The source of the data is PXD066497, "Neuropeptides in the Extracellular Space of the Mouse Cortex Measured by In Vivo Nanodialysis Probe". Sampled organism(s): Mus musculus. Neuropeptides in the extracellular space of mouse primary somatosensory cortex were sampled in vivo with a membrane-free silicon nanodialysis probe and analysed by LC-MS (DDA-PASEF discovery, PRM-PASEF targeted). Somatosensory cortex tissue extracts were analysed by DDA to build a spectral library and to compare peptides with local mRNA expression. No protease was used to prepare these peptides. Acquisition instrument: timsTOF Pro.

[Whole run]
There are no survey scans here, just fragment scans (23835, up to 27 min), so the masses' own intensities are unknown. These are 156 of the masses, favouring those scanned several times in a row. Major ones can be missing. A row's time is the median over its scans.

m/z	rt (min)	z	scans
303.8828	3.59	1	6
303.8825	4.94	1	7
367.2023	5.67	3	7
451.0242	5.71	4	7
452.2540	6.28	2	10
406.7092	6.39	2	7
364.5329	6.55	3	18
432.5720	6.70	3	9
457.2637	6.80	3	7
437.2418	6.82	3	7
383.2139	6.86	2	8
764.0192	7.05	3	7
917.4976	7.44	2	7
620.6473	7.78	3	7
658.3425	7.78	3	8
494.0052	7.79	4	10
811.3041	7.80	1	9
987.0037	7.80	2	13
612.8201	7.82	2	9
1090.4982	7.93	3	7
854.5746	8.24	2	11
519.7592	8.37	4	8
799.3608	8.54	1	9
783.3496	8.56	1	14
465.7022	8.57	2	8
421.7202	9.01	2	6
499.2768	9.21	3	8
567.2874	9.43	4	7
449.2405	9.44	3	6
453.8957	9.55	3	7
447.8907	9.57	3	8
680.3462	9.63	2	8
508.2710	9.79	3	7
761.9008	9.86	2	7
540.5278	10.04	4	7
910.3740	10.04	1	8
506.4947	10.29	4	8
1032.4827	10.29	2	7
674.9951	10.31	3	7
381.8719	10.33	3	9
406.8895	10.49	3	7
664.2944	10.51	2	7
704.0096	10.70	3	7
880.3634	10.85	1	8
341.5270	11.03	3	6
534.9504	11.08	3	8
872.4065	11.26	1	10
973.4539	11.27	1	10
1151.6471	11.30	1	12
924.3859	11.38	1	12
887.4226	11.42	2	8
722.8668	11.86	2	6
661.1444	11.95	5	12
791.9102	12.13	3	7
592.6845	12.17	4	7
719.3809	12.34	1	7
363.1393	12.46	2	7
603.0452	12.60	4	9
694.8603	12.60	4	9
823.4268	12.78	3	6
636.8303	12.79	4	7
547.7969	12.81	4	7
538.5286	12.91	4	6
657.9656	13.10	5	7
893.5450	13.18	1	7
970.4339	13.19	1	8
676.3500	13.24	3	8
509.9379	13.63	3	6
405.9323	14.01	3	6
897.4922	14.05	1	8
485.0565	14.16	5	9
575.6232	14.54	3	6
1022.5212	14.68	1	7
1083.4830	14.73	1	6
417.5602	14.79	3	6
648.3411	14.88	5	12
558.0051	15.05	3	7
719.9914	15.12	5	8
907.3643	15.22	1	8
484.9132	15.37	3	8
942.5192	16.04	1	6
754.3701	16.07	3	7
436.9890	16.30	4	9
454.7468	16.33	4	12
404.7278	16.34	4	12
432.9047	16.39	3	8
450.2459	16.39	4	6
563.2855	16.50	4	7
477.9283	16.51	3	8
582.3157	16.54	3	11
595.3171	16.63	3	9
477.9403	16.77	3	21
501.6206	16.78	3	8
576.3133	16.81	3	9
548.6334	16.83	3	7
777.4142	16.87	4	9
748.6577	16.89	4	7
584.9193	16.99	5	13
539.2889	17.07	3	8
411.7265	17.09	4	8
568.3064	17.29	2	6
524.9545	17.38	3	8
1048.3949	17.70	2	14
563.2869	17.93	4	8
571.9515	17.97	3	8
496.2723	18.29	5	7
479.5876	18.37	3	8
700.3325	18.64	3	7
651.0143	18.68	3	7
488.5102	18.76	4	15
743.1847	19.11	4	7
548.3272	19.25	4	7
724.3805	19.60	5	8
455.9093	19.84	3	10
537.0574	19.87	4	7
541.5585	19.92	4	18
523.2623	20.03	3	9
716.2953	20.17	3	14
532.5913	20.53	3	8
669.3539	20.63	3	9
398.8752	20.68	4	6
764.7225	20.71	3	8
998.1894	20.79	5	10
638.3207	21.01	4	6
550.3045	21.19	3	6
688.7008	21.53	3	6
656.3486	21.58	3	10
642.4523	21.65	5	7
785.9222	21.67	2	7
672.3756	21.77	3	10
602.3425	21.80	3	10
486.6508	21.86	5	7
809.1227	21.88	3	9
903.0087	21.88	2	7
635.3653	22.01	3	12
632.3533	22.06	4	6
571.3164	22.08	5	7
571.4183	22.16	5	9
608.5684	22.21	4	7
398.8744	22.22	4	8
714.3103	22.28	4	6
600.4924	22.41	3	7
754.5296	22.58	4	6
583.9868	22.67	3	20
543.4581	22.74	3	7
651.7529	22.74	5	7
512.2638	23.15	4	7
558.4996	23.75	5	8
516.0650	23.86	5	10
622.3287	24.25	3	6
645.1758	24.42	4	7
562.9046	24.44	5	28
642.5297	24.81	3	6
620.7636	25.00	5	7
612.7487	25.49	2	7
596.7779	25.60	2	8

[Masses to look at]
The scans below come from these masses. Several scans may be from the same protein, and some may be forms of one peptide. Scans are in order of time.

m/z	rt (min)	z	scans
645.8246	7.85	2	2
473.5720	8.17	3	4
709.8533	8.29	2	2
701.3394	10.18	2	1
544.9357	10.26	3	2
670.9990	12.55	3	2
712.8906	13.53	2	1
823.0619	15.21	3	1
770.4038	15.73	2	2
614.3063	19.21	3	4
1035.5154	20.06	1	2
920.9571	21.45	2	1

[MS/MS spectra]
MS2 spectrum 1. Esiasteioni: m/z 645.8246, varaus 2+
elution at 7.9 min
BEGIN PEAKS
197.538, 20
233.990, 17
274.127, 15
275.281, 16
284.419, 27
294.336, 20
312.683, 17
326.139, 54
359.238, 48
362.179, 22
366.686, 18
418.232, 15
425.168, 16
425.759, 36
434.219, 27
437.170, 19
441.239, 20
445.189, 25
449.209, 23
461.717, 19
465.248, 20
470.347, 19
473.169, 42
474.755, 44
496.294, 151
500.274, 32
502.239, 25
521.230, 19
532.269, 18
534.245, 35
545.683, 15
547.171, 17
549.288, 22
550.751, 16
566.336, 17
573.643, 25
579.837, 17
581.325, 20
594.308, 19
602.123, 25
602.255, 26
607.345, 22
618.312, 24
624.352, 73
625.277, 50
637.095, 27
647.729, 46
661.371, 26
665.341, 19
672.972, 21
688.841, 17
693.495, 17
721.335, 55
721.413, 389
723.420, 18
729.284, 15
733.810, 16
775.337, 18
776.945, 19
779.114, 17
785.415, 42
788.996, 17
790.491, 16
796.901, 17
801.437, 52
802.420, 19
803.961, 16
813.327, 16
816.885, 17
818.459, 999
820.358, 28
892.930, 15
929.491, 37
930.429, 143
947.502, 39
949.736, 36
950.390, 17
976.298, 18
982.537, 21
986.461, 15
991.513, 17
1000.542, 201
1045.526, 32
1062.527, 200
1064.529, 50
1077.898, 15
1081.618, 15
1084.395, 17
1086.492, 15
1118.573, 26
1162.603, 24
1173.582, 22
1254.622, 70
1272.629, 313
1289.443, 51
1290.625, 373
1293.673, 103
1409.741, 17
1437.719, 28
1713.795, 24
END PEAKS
Best hit: EVDEPPQHALR
Probability correct: 99%
Fragment annotation: {"818.46": "y7", "721.41": "y6", "1062.53": "y9", "496.29": "y4", "624.35": "y5", "326.14": "b3-H2O", "801.44": "y7-NH3", "359.24": "y3", "947.50": "y8", "929.49": "y8-H2O", "465.25": "y8-H2O^2+", "312.68": "y5^2+"}

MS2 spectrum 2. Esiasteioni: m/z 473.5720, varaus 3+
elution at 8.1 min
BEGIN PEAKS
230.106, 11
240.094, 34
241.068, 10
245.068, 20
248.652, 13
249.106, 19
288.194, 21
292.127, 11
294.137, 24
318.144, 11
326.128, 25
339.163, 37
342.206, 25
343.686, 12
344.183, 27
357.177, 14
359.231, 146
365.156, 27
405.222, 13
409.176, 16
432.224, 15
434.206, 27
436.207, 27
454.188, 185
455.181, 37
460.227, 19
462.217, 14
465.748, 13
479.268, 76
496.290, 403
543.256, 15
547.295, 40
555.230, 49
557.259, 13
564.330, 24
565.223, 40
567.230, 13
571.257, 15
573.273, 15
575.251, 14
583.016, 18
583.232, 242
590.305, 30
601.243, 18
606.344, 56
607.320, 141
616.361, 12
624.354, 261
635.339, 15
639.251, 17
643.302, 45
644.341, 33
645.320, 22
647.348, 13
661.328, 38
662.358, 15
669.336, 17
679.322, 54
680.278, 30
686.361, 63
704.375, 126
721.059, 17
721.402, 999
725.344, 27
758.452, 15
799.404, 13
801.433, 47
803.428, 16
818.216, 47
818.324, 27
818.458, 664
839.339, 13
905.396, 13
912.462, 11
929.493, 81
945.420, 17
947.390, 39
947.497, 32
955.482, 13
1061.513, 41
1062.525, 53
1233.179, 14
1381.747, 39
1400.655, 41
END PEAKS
Compared with scan 1, the neutral mass is about 128.06 Da heavier. Shared peaks include that scan's y4, y5, y6, y7, y8 and y9.
Best hit: QEVDEPPQHALR
Probability correct: 99%
Fragment annotation: {"721.40": "y6", "818.46": "y7", "496.29": "y4", "624.35": "y5", "583.23": "b5-H2O", "454.19": "b4-H2O", "607.32": "y5-NH3", "704.38": "y6-NH3", "929.49": "y8-H2O", "479.27": "y4-NH3", "1062.53": "y9", "801.43": "y7-NH3", "547.30": "internal PQHAL", "339.16": "b3-H2O", "240.09": "b2-H2O", "947.50": "y8", "680.28": "b6-H2O", "460.23": "internal PPQH", "601.24": "b5", "357.18": "b3", "248.65": "y4^2+", "905.40": "b8-H2O"}

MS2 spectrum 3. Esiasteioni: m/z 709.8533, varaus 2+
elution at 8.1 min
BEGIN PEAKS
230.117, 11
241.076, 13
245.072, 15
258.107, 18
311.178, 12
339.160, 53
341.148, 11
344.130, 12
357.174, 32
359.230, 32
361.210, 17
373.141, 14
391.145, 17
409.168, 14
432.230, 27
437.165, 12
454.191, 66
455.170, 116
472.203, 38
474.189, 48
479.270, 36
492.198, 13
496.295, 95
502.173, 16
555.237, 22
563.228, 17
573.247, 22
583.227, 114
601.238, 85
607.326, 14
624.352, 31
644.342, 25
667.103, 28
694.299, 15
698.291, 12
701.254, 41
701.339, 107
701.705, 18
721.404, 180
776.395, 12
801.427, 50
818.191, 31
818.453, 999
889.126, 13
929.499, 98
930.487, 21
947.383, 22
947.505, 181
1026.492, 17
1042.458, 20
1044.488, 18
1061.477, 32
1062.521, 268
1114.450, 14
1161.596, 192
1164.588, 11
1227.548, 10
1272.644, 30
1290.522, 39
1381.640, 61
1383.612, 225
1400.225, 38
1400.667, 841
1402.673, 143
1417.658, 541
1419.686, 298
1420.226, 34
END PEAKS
Same neutral mass as scan 2, in a different charge state and at about the same time. Shared peaks include that scan's b3, b5, y4, y5, y6, y7, y8 and y9.
Best hit: QEVDEPPQHALR
Probability correct: 99%
Fragment annotation: {"818.45": "y7", "1062.52": "y9", "1161.60": "y10", "947.51": "y8", "721.40": "y6", "455.17": "b4-NH3", "583.23": "b5-H2O", "701.34": "parent-NH3^2+", "929.50": "y8-H2O", "496.30": "y4", "601.24": "b5", "454.19": "b4-H2O", "339.16": "b3-H2O", "801.43": "y7-NH3", "472.20": "b4", "479.27": "y4-NH3", "357.17": "b3", "624.35": "y5", "1272.64": "y11-H2O", "644.34": "internal PPQHAL", "573.25": "a5", "930.49": "y8-NH3", "1042.46": "b9-H2O", "258.11": "b2", "361.21": "y6^2+", "607.33": "y5-NH3", "1114.45": "b10-NH3", "241.08": "b2-NH3", "698.29": "b6", "230.12": "a2", "1227.55": "b11-NH3"}

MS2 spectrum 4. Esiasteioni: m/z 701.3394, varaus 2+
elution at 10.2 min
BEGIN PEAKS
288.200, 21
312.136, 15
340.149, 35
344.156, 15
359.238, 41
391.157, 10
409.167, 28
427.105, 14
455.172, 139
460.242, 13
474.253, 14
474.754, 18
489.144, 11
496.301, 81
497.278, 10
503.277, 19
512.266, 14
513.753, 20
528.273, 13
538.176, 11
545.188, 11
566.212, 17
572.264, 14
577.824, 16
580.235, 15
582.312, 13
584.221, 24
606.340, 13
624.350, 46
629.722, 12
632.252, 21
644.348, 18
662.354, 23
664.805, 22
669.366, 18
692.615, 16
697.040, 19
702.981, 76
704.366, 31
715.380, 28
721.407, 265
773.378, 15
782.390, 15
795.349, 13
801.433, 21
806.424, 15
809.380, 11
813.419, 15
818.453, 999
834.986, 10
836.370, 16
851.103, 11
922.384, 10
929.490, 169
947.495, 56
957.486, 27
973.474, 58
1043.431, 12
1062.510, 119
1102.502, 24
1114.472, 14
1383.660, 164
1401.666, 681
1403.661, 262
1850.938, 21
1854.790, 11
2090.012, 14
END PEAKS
Compared with scan 3, this peptide measures about 17.03 Da lighter. The peaks in common include scan 3's y4, y5, y6, y7, y8 and y9. Shifted by that mass: scan 3's b3 to 340.15, b4 to 455.17, b5 to 584.22.
Best hit: [Gln->pyro-Glu]-QEVDEPPQHALR
Probability correct: 99%
Fragment annotation: {"818.45": "y7", "1401.67": "parent", "721.41": "y6", "929.49": "y8-H2O", "455.17": "b4", "1062.51": "y9", "496.30": "y4", "947.50": "y8", "624.35": "y5", "359.24": "y3", "340.15": "b3", "704.37": "y6-NH3", "584.22": "b5", "288.20": "y2", "801.43": "y7-NH3", "644.35": "internal PPQHAL", "566.21": "b5-H2O", "1114.47": "b10", "474.25": "y8^2+", "1043.43": "b9"}

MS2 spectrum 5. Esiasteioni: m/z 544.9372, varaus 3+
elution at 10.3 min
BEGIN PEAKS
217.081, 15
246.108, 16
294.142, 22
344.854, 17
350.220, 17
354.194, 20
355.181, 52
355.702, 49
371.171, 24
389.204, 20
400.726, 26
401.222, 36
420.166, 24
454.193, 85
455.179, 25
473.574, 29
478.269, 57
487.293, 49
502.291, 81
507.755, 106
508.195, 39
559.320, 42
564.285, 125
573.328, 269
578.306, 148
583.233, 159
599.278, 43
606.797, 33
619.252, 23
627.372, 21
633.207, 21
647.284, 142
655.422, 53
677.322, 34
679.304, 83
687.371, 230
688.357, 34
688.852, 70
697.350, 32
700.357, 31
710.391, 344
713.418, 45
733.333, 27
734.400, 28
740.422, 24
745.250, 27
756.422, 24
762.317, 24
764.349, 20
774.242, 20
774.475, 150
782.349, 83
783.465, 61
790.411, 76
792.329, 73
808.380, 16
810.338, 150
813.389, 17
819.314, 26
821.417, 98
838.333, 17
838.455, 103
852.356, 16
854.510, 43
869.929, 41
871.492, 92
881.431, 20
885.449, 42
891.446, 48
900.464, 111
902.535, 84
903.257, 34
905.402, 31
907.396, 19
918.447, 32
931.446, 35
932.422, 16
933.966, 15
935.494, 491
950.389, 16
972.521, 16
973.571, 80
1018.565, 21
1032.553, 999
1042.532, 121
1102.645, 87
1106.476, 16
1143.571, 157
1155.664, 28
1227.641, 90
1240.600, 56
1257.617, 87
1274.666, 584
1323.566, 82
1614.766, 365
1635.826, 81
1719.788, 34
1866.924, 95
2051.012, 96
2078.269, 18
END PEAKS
Against scan 2, the neutral mass is about 214.10 Da heavier. Moved by the same mass, divided by the ion's charge: scan 2's y4 to 710.39 (y6 here), y4^2+ to 355.70 (y6^2+ here), y5 to 838.46 (y7 here), y6 to 935.49 (y8 here), y7 to 1032.55 (y9 here).
Best hit: QEVDEPPQHALRVD
Probability correct: 99%
Fragment annotation: {"1032.55": "y9", "935.49": "y8", "710.39": "y6", "573.33": "y5", "583.23": "b5-H2O", "1143.57": "y10-H2O", "838.46": "y7", "821.42": "y7-NH3", "454.19": "b4-H2O", "502.29": "y4", "355.70": "y6^2+", "688.36": "y12^2+", "905.40": "b8-H2O", "455.18": "b4-NH3"}

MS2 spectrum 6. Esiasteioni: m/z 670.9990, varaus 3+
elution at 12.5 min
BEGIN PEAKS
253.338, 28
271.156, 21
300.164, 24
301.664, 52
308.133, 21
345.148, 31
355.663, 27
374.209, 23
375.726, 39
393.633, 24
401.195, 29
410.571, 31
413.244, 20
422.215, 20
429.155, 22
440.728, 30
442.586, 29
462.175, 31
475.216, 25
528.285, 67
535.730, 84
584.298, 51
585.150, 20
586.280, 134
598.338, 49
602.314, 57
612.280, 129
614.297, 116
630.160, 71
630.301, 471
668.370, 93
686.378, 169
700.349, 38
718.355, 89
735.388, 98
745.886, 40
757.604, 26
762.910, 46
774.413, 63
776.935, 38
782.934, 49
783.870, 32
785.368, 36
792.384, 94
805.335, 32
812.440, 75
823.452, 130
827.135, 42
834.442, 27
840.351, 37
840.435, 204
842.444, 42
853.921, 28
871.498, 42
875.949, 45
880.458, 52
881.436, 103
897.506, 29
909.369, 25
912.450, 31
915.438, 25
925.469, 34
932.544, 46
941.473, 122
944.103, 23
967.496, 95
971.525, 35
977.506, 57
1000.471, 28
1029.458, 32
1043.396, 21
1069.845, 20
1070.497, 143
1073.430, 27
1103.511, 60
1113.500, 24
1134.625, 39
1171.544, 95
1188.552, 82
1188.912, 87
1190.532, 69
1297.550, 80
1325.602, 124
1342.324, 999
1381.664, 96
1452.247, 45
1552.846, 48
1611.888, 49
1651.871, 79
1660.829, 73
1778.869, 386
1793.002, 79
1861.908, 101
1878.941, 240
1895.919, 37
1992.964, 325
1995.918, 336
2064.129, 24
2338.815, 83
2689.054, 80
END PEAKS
Best hit: [Acetyl]-AMRQTPLTCSGHTRPVVD
Probability correct: 99%
Fragment annotation: {"630.30": "b5", "1778.87": "b16", "840.44": "b7", "686.38": "y6", "1070.50": "y10", "586.28": "y11^2+", "612.28": "b5-H2O", "1325.60": "b12", "941.47": "b8", "881.44": "b16-NH3^2+", "1381.66": "y13", "967.50": "y9", "1171.54": "y11", "668.37": "y6-H2O", "1188.55": "b11", "812.44": "a7", "880.46": "y8", "440.73": "y8^2+", "401.20": "b3", "355.66": "b6-NH3^2+", "1113.50": "b10-H2O"}

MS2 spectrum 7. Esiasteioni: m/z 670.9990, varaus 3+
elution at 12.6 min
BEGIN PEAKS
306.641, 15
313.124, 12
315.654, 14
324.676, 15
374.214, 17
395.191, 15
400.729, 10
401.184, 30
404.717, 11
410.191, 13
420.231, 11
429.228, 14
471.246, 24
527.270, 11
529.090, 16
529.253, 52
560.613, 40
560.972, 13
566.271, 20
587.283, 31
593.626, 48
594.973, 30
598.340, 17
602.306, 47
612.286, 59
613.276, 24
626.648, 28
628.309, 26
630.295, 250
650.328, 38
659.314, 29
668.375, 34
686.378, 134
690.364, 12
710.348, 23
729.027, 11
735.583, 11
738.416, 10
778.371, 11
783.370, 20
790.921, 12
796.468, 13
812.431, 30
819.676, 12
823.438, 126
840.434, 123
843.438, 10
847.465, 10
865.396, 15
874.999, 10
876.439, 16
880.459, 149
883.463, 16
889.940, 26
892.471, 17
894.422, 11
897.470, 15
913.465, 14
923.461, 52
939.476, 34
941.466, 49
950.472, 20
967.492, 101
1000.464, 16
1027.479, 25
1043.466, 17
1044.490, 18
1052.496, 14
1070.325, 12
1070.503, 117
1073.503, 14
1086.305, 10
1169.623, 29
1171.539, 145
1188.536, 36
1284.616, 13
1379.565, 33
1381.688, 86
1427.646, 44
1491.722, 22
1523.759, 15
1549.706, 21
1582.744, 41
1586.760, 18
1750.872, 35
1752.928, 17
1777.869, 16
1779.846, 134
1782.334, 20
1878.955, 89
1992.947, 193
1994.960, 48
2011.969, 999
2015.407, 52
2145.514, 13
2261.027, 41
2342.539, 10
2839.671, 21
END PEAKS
Same precursor as scan 6 and at about the same time. The peaks in common include that scan's b8, b11, y6, y8, y9, y10, y11 and y13.
Best hit: [Acetyl]-AMRQTPLTCSGHTRPVVD
Probability correct: 99%
Fragment annotation: {"630.30": "b5", "880.46": "y8", "1171.54": "y11", "686.38": "y6", "823.44": "y7", "840.43": "b7", "1070.50": "y10", "967.49": "y9", "1381.69": "y13", "612.29": "b5-H2O", "529.25": "b4", "923.46": "b8-H2O", "941.47": "b8", "602.31": "a5", "1582.74": "b14", "1188.54": "b11", "939.48": "b17^2+", "668.38": "y6-H2O", "889.94": "b16^2+", "1027.48": "b9-NH3", "613.28": "b5-NH3", "471.25": "b8^2+", "950.47": "y9-NH3", "566.27": "b10^2+", "783.37": "b14-NH3^2+", "1044.49": "b9", "315.65": "b5^2+", "1052.50": "y10-H2O", "429.23": "y4", "1284.62": "y12"}

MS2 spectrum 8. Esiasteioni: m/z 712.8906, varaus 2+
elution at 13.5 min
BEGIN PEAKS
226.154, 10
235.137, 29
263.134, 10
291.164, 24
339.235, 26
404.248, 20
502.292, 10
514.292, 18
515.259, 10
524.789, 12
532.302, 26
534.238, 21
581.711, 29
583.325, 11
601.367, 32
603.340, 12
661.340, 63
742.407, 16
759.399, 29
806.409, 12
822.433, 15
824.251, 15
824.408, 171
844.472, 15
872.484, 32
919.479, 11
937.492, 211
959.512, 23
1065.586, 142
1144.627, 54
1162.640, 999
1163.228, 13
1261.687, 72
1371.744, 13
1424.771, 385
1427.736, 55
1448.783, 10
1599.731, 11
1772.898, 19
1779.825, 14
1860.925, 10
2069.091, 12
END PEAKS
Best hit: YVPKLYEQLSGK
Probability correct: 99%
Fragment annotation: {"1162.64": "y10", "1424.77": "parent", "937.49": "y8", "824.41": "y7", "1065.59": "y9", "661.34": "y6", "1144.63": "y10-H2O", "601.37": "b5", "759.40": "internal PKLYEQ", "339.24": "internal PKL", "532.30": "y5", "291.16": "y3", "404.25": "y4", "514.29": "y5-H2O", "524.79": "y9-NH3^2+", "919.48": "y8-H2O", "263.13": "b2", "226.15": "internal PK"}

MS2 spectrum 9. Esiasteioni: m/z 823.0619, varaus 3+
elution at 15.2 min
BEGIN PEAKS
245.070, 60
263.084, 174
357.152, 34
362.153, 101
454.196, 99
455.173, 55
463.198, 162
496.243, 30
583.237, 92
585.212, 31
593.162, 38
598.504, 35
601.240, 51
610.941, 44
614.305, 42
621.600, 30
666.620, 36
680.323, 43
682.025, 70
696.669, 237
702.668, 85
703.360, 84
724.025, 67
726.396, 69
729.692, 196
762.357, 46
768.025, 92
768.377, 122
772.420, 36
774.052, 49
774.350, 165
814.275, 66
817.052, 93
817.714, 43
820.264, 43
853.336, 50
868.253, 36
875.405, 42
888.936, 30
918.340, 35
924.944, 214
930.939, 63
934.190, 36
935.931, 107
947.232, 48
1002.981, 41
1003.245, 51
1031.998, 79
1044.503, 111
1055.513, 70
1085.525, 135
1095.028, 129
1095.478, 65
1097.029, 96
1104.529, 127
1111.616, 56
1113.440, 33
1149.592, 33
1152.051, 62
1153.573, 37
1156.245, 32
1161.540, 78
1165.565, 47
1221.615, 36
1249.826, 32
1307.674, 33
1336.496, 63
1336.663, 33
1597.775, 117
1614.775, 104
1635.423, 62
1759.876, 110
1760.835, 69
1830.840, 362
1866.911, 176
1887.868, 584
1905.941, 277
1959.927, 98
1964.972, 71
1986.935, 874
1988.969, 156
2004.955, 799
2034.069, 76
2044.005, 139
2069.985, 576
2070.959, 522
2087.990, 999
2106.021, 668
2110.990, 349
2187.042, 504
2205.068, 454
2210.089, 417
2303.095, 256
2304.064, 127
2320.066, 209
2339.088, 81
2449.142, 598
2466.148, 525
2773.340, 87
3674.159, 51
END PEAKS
Compared with scan 2, this peptide measures about 1048.47 Da heavier. Recurring here: that scan's b5. Shifted by that mass: scan 2's y7 to 1866.91 (y17 here), y9 to 2110.99 (y19 here).
Best hit: QEVDEPPQHALRVDYAGVTVDE
Probability correct: 99%
Fragment annotation: {"2087.99": "b19-H2O", "1986.94": "b18-H2O", "2004.96": "b18", "2106.02": "b19", "1887.87": "b17-H2O", "2187.04": "b20-H2O", "2205.07": "b20", "1830.84": "b16-H2O", "2110.99": "y19", "2303.10": "b21-NH3", "924.94": "b16^2+", "1866.91": "y17", "263.08": "y2", "463.20": "y4", "1044.50": "b19-H2O^2+", "1614.78": "b14", "362.15": "y3", "454.20": "b4-H2O", "1097.03": "y20-NH3^2+", "817.05": "parent-H2O^3+", "583.24": "b5-H2O", "2339.09": "y21", "1161.54": "y21-NH3^2+", "1152.05": "b21-NH3^2+", "245.07": "y2-H2O", "455.17": "b4-NH3", "601.24": "b5", "1002.98": "b18^2+", "1336.66": "y12"}

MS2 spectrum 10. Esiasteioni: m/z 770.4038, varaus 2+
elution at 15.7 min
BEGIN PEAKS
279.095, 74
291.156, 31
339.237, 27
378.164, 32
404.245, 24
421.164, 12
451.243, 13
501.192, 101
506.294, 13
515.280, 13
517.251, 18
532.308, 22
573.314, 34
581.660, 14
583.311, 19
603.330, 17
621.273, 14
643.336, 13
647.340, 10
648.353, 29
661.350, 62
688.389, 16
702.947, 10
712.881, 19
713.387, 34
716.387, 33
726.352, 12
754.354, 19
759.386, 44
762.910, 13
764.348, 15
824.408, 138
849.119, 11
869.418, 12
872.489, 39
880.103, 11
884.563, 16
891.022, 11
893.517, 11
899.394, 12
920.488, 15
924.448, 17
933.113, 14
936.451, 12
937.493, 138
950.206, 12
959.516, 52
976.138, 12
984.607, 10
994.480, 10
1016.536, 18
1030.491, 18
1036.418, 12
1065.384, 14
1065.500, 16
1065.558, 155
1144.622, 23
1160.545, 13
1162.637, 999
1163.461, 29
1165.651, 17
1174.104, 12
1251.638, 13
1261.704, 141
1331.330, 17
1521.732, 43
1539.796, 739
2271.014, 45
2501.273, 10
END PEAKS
Relative to scan 8, this peptide measures about 115.03 Da heavier. Recurring here: that scan's y4, y5, y6, y7, y8 and y10. Moved by the same mass: that scan's b2 to 378.16 (b3 here), b5 to 716.39 (b6 here).
Best hit: DYVPKLYEQLSGK
Probability correct: 99%
Fragment annotation: {"1162.64": "y10", "1539.80": "parent", "1261.70": "y11", "824.41": "y7", "937.49": "y8", "279.10": "b2", "661.35": "y6", "573.31": "y10-NH3^2+", "716.39": "b6", "378.16": "b3", "339.24": "internal PKL", "404.25": "y4", "1144.62": "y10-H2O", "532.31": "y5", "712.88": "y12^2+", "643.34": "y6-H2O", "515.28": "y5-NH3"}

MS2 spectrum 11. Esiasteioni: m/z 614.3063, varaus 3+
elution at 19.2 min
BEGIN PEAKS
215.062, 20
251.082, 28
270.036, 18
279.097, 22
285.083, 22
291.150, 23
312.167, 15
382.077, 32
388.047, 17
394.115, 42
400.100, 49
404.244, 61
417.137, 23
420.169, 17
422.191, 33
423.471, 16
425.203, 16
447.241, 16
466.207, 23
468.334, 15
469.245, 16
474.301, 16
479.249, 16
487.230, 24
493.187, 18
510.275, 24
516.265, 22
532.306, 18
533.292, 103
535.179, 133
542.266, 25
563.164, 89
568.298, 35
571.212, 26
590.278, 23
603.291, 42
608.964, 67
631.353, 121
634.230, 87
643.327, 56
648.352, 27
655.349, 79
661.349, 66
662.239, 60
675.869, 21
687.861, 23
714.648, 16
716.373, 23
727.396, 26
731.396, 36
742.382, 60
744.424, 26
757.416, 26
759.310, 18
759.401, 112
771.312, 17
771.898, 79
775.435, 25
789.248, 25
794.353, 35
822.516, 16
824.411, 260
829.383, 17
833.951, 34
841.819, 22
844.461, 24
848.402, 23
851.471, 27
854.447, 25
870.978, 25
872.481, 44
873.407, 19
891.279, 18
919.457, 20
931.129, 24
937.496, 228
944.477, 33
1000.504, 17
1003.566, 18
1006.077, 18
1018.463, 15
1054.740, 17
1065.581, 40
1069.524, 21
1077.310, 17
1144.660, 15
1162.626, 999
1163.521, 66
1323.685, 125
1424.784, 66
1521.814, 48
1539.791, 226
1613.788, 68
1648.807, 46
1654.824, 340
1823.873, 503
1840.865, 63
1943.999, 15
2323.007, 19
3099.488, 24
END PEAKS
Relative to scan 10, this peptide measures about 301.10 Da heavier. Recurring here: that scan's y4, y5, y6, y7, y8 and y10.
Best hit: WDDYVPKLYEQLSGK
Probability correct: 99%
Fragment annotation: {"1162.63": "y10", "1654.82": "y14", "824.41": "y7", "937.50": "y8", "1539.79": "y13", "631.35": "y11^2+", "759.40": "internal PKLYEQ", "533.29": "y9^2+", "1163.52": "b9-NH3", "1424.78": "y12", "661.35": "y6", "404.24": "y4", "643.33": "y6-H2O", "1521.81": "y13-H2O", "1065.58": "y9", "417.14": "b3", "279.10": "internal DY", "493.19": "internal DDYV", "532.31": "y5", "469.25": "y8^2+"}

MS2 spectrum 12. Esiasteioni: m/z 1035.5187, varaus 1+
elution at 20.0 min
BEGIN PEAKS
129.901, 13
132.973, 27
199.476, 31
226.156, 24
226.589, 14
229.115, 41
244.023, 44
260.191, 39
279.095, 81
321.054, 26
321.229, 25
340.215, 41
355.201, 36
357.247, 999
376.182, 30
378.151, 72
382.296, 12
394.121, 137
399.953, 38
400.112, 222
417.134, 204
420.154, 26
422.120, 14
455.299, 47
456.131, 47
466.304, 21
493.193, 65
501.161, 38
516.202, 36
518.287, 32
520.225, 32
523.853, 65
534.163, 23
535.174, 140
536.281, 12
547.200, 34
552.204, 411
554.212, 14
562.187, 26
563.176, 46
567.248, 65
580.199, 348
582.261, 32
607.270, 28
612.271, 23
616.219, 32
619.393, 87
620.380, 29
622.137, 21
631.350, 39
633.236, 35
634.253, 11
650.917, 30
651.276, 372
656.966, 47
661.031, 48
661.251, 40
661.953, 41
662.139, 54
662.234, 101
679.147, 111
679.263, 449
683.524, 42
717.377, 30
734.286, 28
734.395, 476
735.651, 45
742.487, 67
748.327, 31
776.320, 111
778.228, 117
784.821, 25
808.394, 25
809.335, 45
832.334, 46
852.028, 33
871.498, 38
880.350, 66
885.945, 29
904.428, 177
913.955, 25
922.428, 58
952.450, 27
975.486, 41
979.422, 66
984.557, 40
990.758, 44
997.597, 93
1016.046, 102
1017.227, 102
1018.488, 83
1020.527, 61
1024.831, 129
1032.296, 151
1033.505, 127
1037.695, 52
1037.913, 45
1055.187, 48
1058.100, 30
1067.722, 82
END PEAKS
Compared with scan 11, the neutral mass is about 805.39 Da lighter. Shared peaks include that scan's b3. Shifted by that mass: that scan's y9 to 260.19 (y2 here), y10 to 357.25 (y3 here), y12 to 619.39 (y5 here), y13 to 734.40 (y6 here).
Best hit: WDDYVPKL
Probability correct: 90%
Fragment annotation: {"357.25": "y3", "734.40": "y6", "679.26": "b5", "552.20": "a4", "651.28": "a5", "580.20": "b4", "417.13": "b3", "904.43": "b7", "394.12": "internal DDY", "776.32": "b6", "619.39": "y5", "1018.49": "parent-NH3", "493.19": "internal DDYV", "661.25": "b5-H2O", "260.19": "y2", "748.33": "a6", "717.38": "y6-NH3", "562.19": "b4-H2O"}

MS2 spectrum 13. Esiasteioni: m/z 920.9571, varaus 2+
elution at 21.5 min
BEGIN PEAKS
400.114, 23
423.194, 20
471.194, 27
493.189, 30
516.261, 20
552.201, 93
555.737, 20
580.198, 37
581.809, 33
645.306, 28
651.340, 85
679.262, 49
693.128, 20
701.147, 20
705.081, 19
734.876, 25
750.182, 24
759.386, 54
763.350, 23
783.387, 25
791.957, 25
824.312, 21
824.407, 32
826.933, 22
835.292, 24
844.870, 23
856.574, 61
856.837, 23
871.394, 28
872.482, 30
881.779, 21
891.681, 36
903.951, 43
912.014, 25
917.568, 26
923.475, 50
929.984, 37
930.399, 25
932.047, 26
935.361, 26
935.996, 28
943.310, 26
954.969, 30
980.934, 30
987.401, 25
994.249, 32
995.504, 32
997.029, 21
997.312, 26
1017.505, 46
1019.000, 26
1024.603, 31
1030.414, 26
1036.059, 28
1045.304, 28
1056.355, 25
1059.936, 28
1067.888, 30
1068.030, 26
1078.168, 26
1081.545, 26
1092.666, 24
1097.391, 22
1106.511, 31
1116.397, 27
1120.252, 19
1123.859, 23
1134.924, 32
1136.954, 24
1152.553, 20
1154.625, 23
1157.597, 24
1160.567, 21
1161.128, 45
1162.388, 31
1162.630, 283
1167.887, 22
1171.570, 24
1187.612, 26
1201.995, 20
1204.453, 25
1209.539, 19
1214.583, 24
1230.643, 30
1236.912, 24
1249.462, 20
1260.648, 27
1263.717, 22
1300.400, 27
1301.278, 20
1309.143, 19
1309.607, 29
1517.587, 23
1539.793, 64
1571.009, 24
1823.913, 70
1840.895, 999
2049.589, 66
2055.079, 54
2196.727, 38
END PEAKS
Same neutral mass as scan 11, in a different charge state, but 2 min later. Shared peaks include scan 11's y7, y10 and y13.
Best hit: WDDYVPKLYEQLSGK
Probability correct: 90%
Fragment annotation: {"1840.90": "parent", "1162.63": "y10", "552.20": "a4", "1539.79": "y13", "679.26": "b5", "1017.51": "b8", "580.20": "b4", "824.41": "y7", "1309.61": "b10"}

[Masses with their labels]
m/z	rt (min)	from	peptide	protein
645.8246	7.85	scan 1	EVDEPPQHALR	Pebp1
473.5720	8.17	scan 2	QEVDEPPQHALR	Pebp1
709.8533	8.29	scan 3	QEVDEPPQHALR	Pebp1
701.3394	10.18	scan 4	[Gln->pyro-Glu]-QEVDEPPQHALR	Pebp1
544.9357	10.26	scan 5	QEVDEPPQHALRVD	Pebp1
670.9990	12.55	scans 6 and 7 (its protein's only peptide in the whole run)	[Acetyl]-AMRQTPLTCSGHTRPVVD	Strap (rests on one peptide)
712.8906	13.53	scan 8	YVPKLYEQLSGK	Pebp1
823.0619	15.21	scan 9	QEVDEPPQHALRVDYAGVTVDE	Pebp1
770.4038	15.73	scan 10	DYVPKLYEQLSGK	Pebp1
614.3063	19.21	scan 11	WDDYVPKLYEQLSGK	Pebp1
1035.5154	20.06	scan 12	WDDYVPKL	Pebp1
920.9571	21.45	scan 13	WDDYVPKLYEQLSGK	Pebp1

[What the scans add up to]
- Scans 1, 2, 3, 4, 5, 8, 9, 10, 11, 12 and 13: 8 peptides of Phosphatidylethanolamine-binding protein 1 (Pebp1, P70296). These scans cover residues 15-36 and 173-187 of its 187 residues.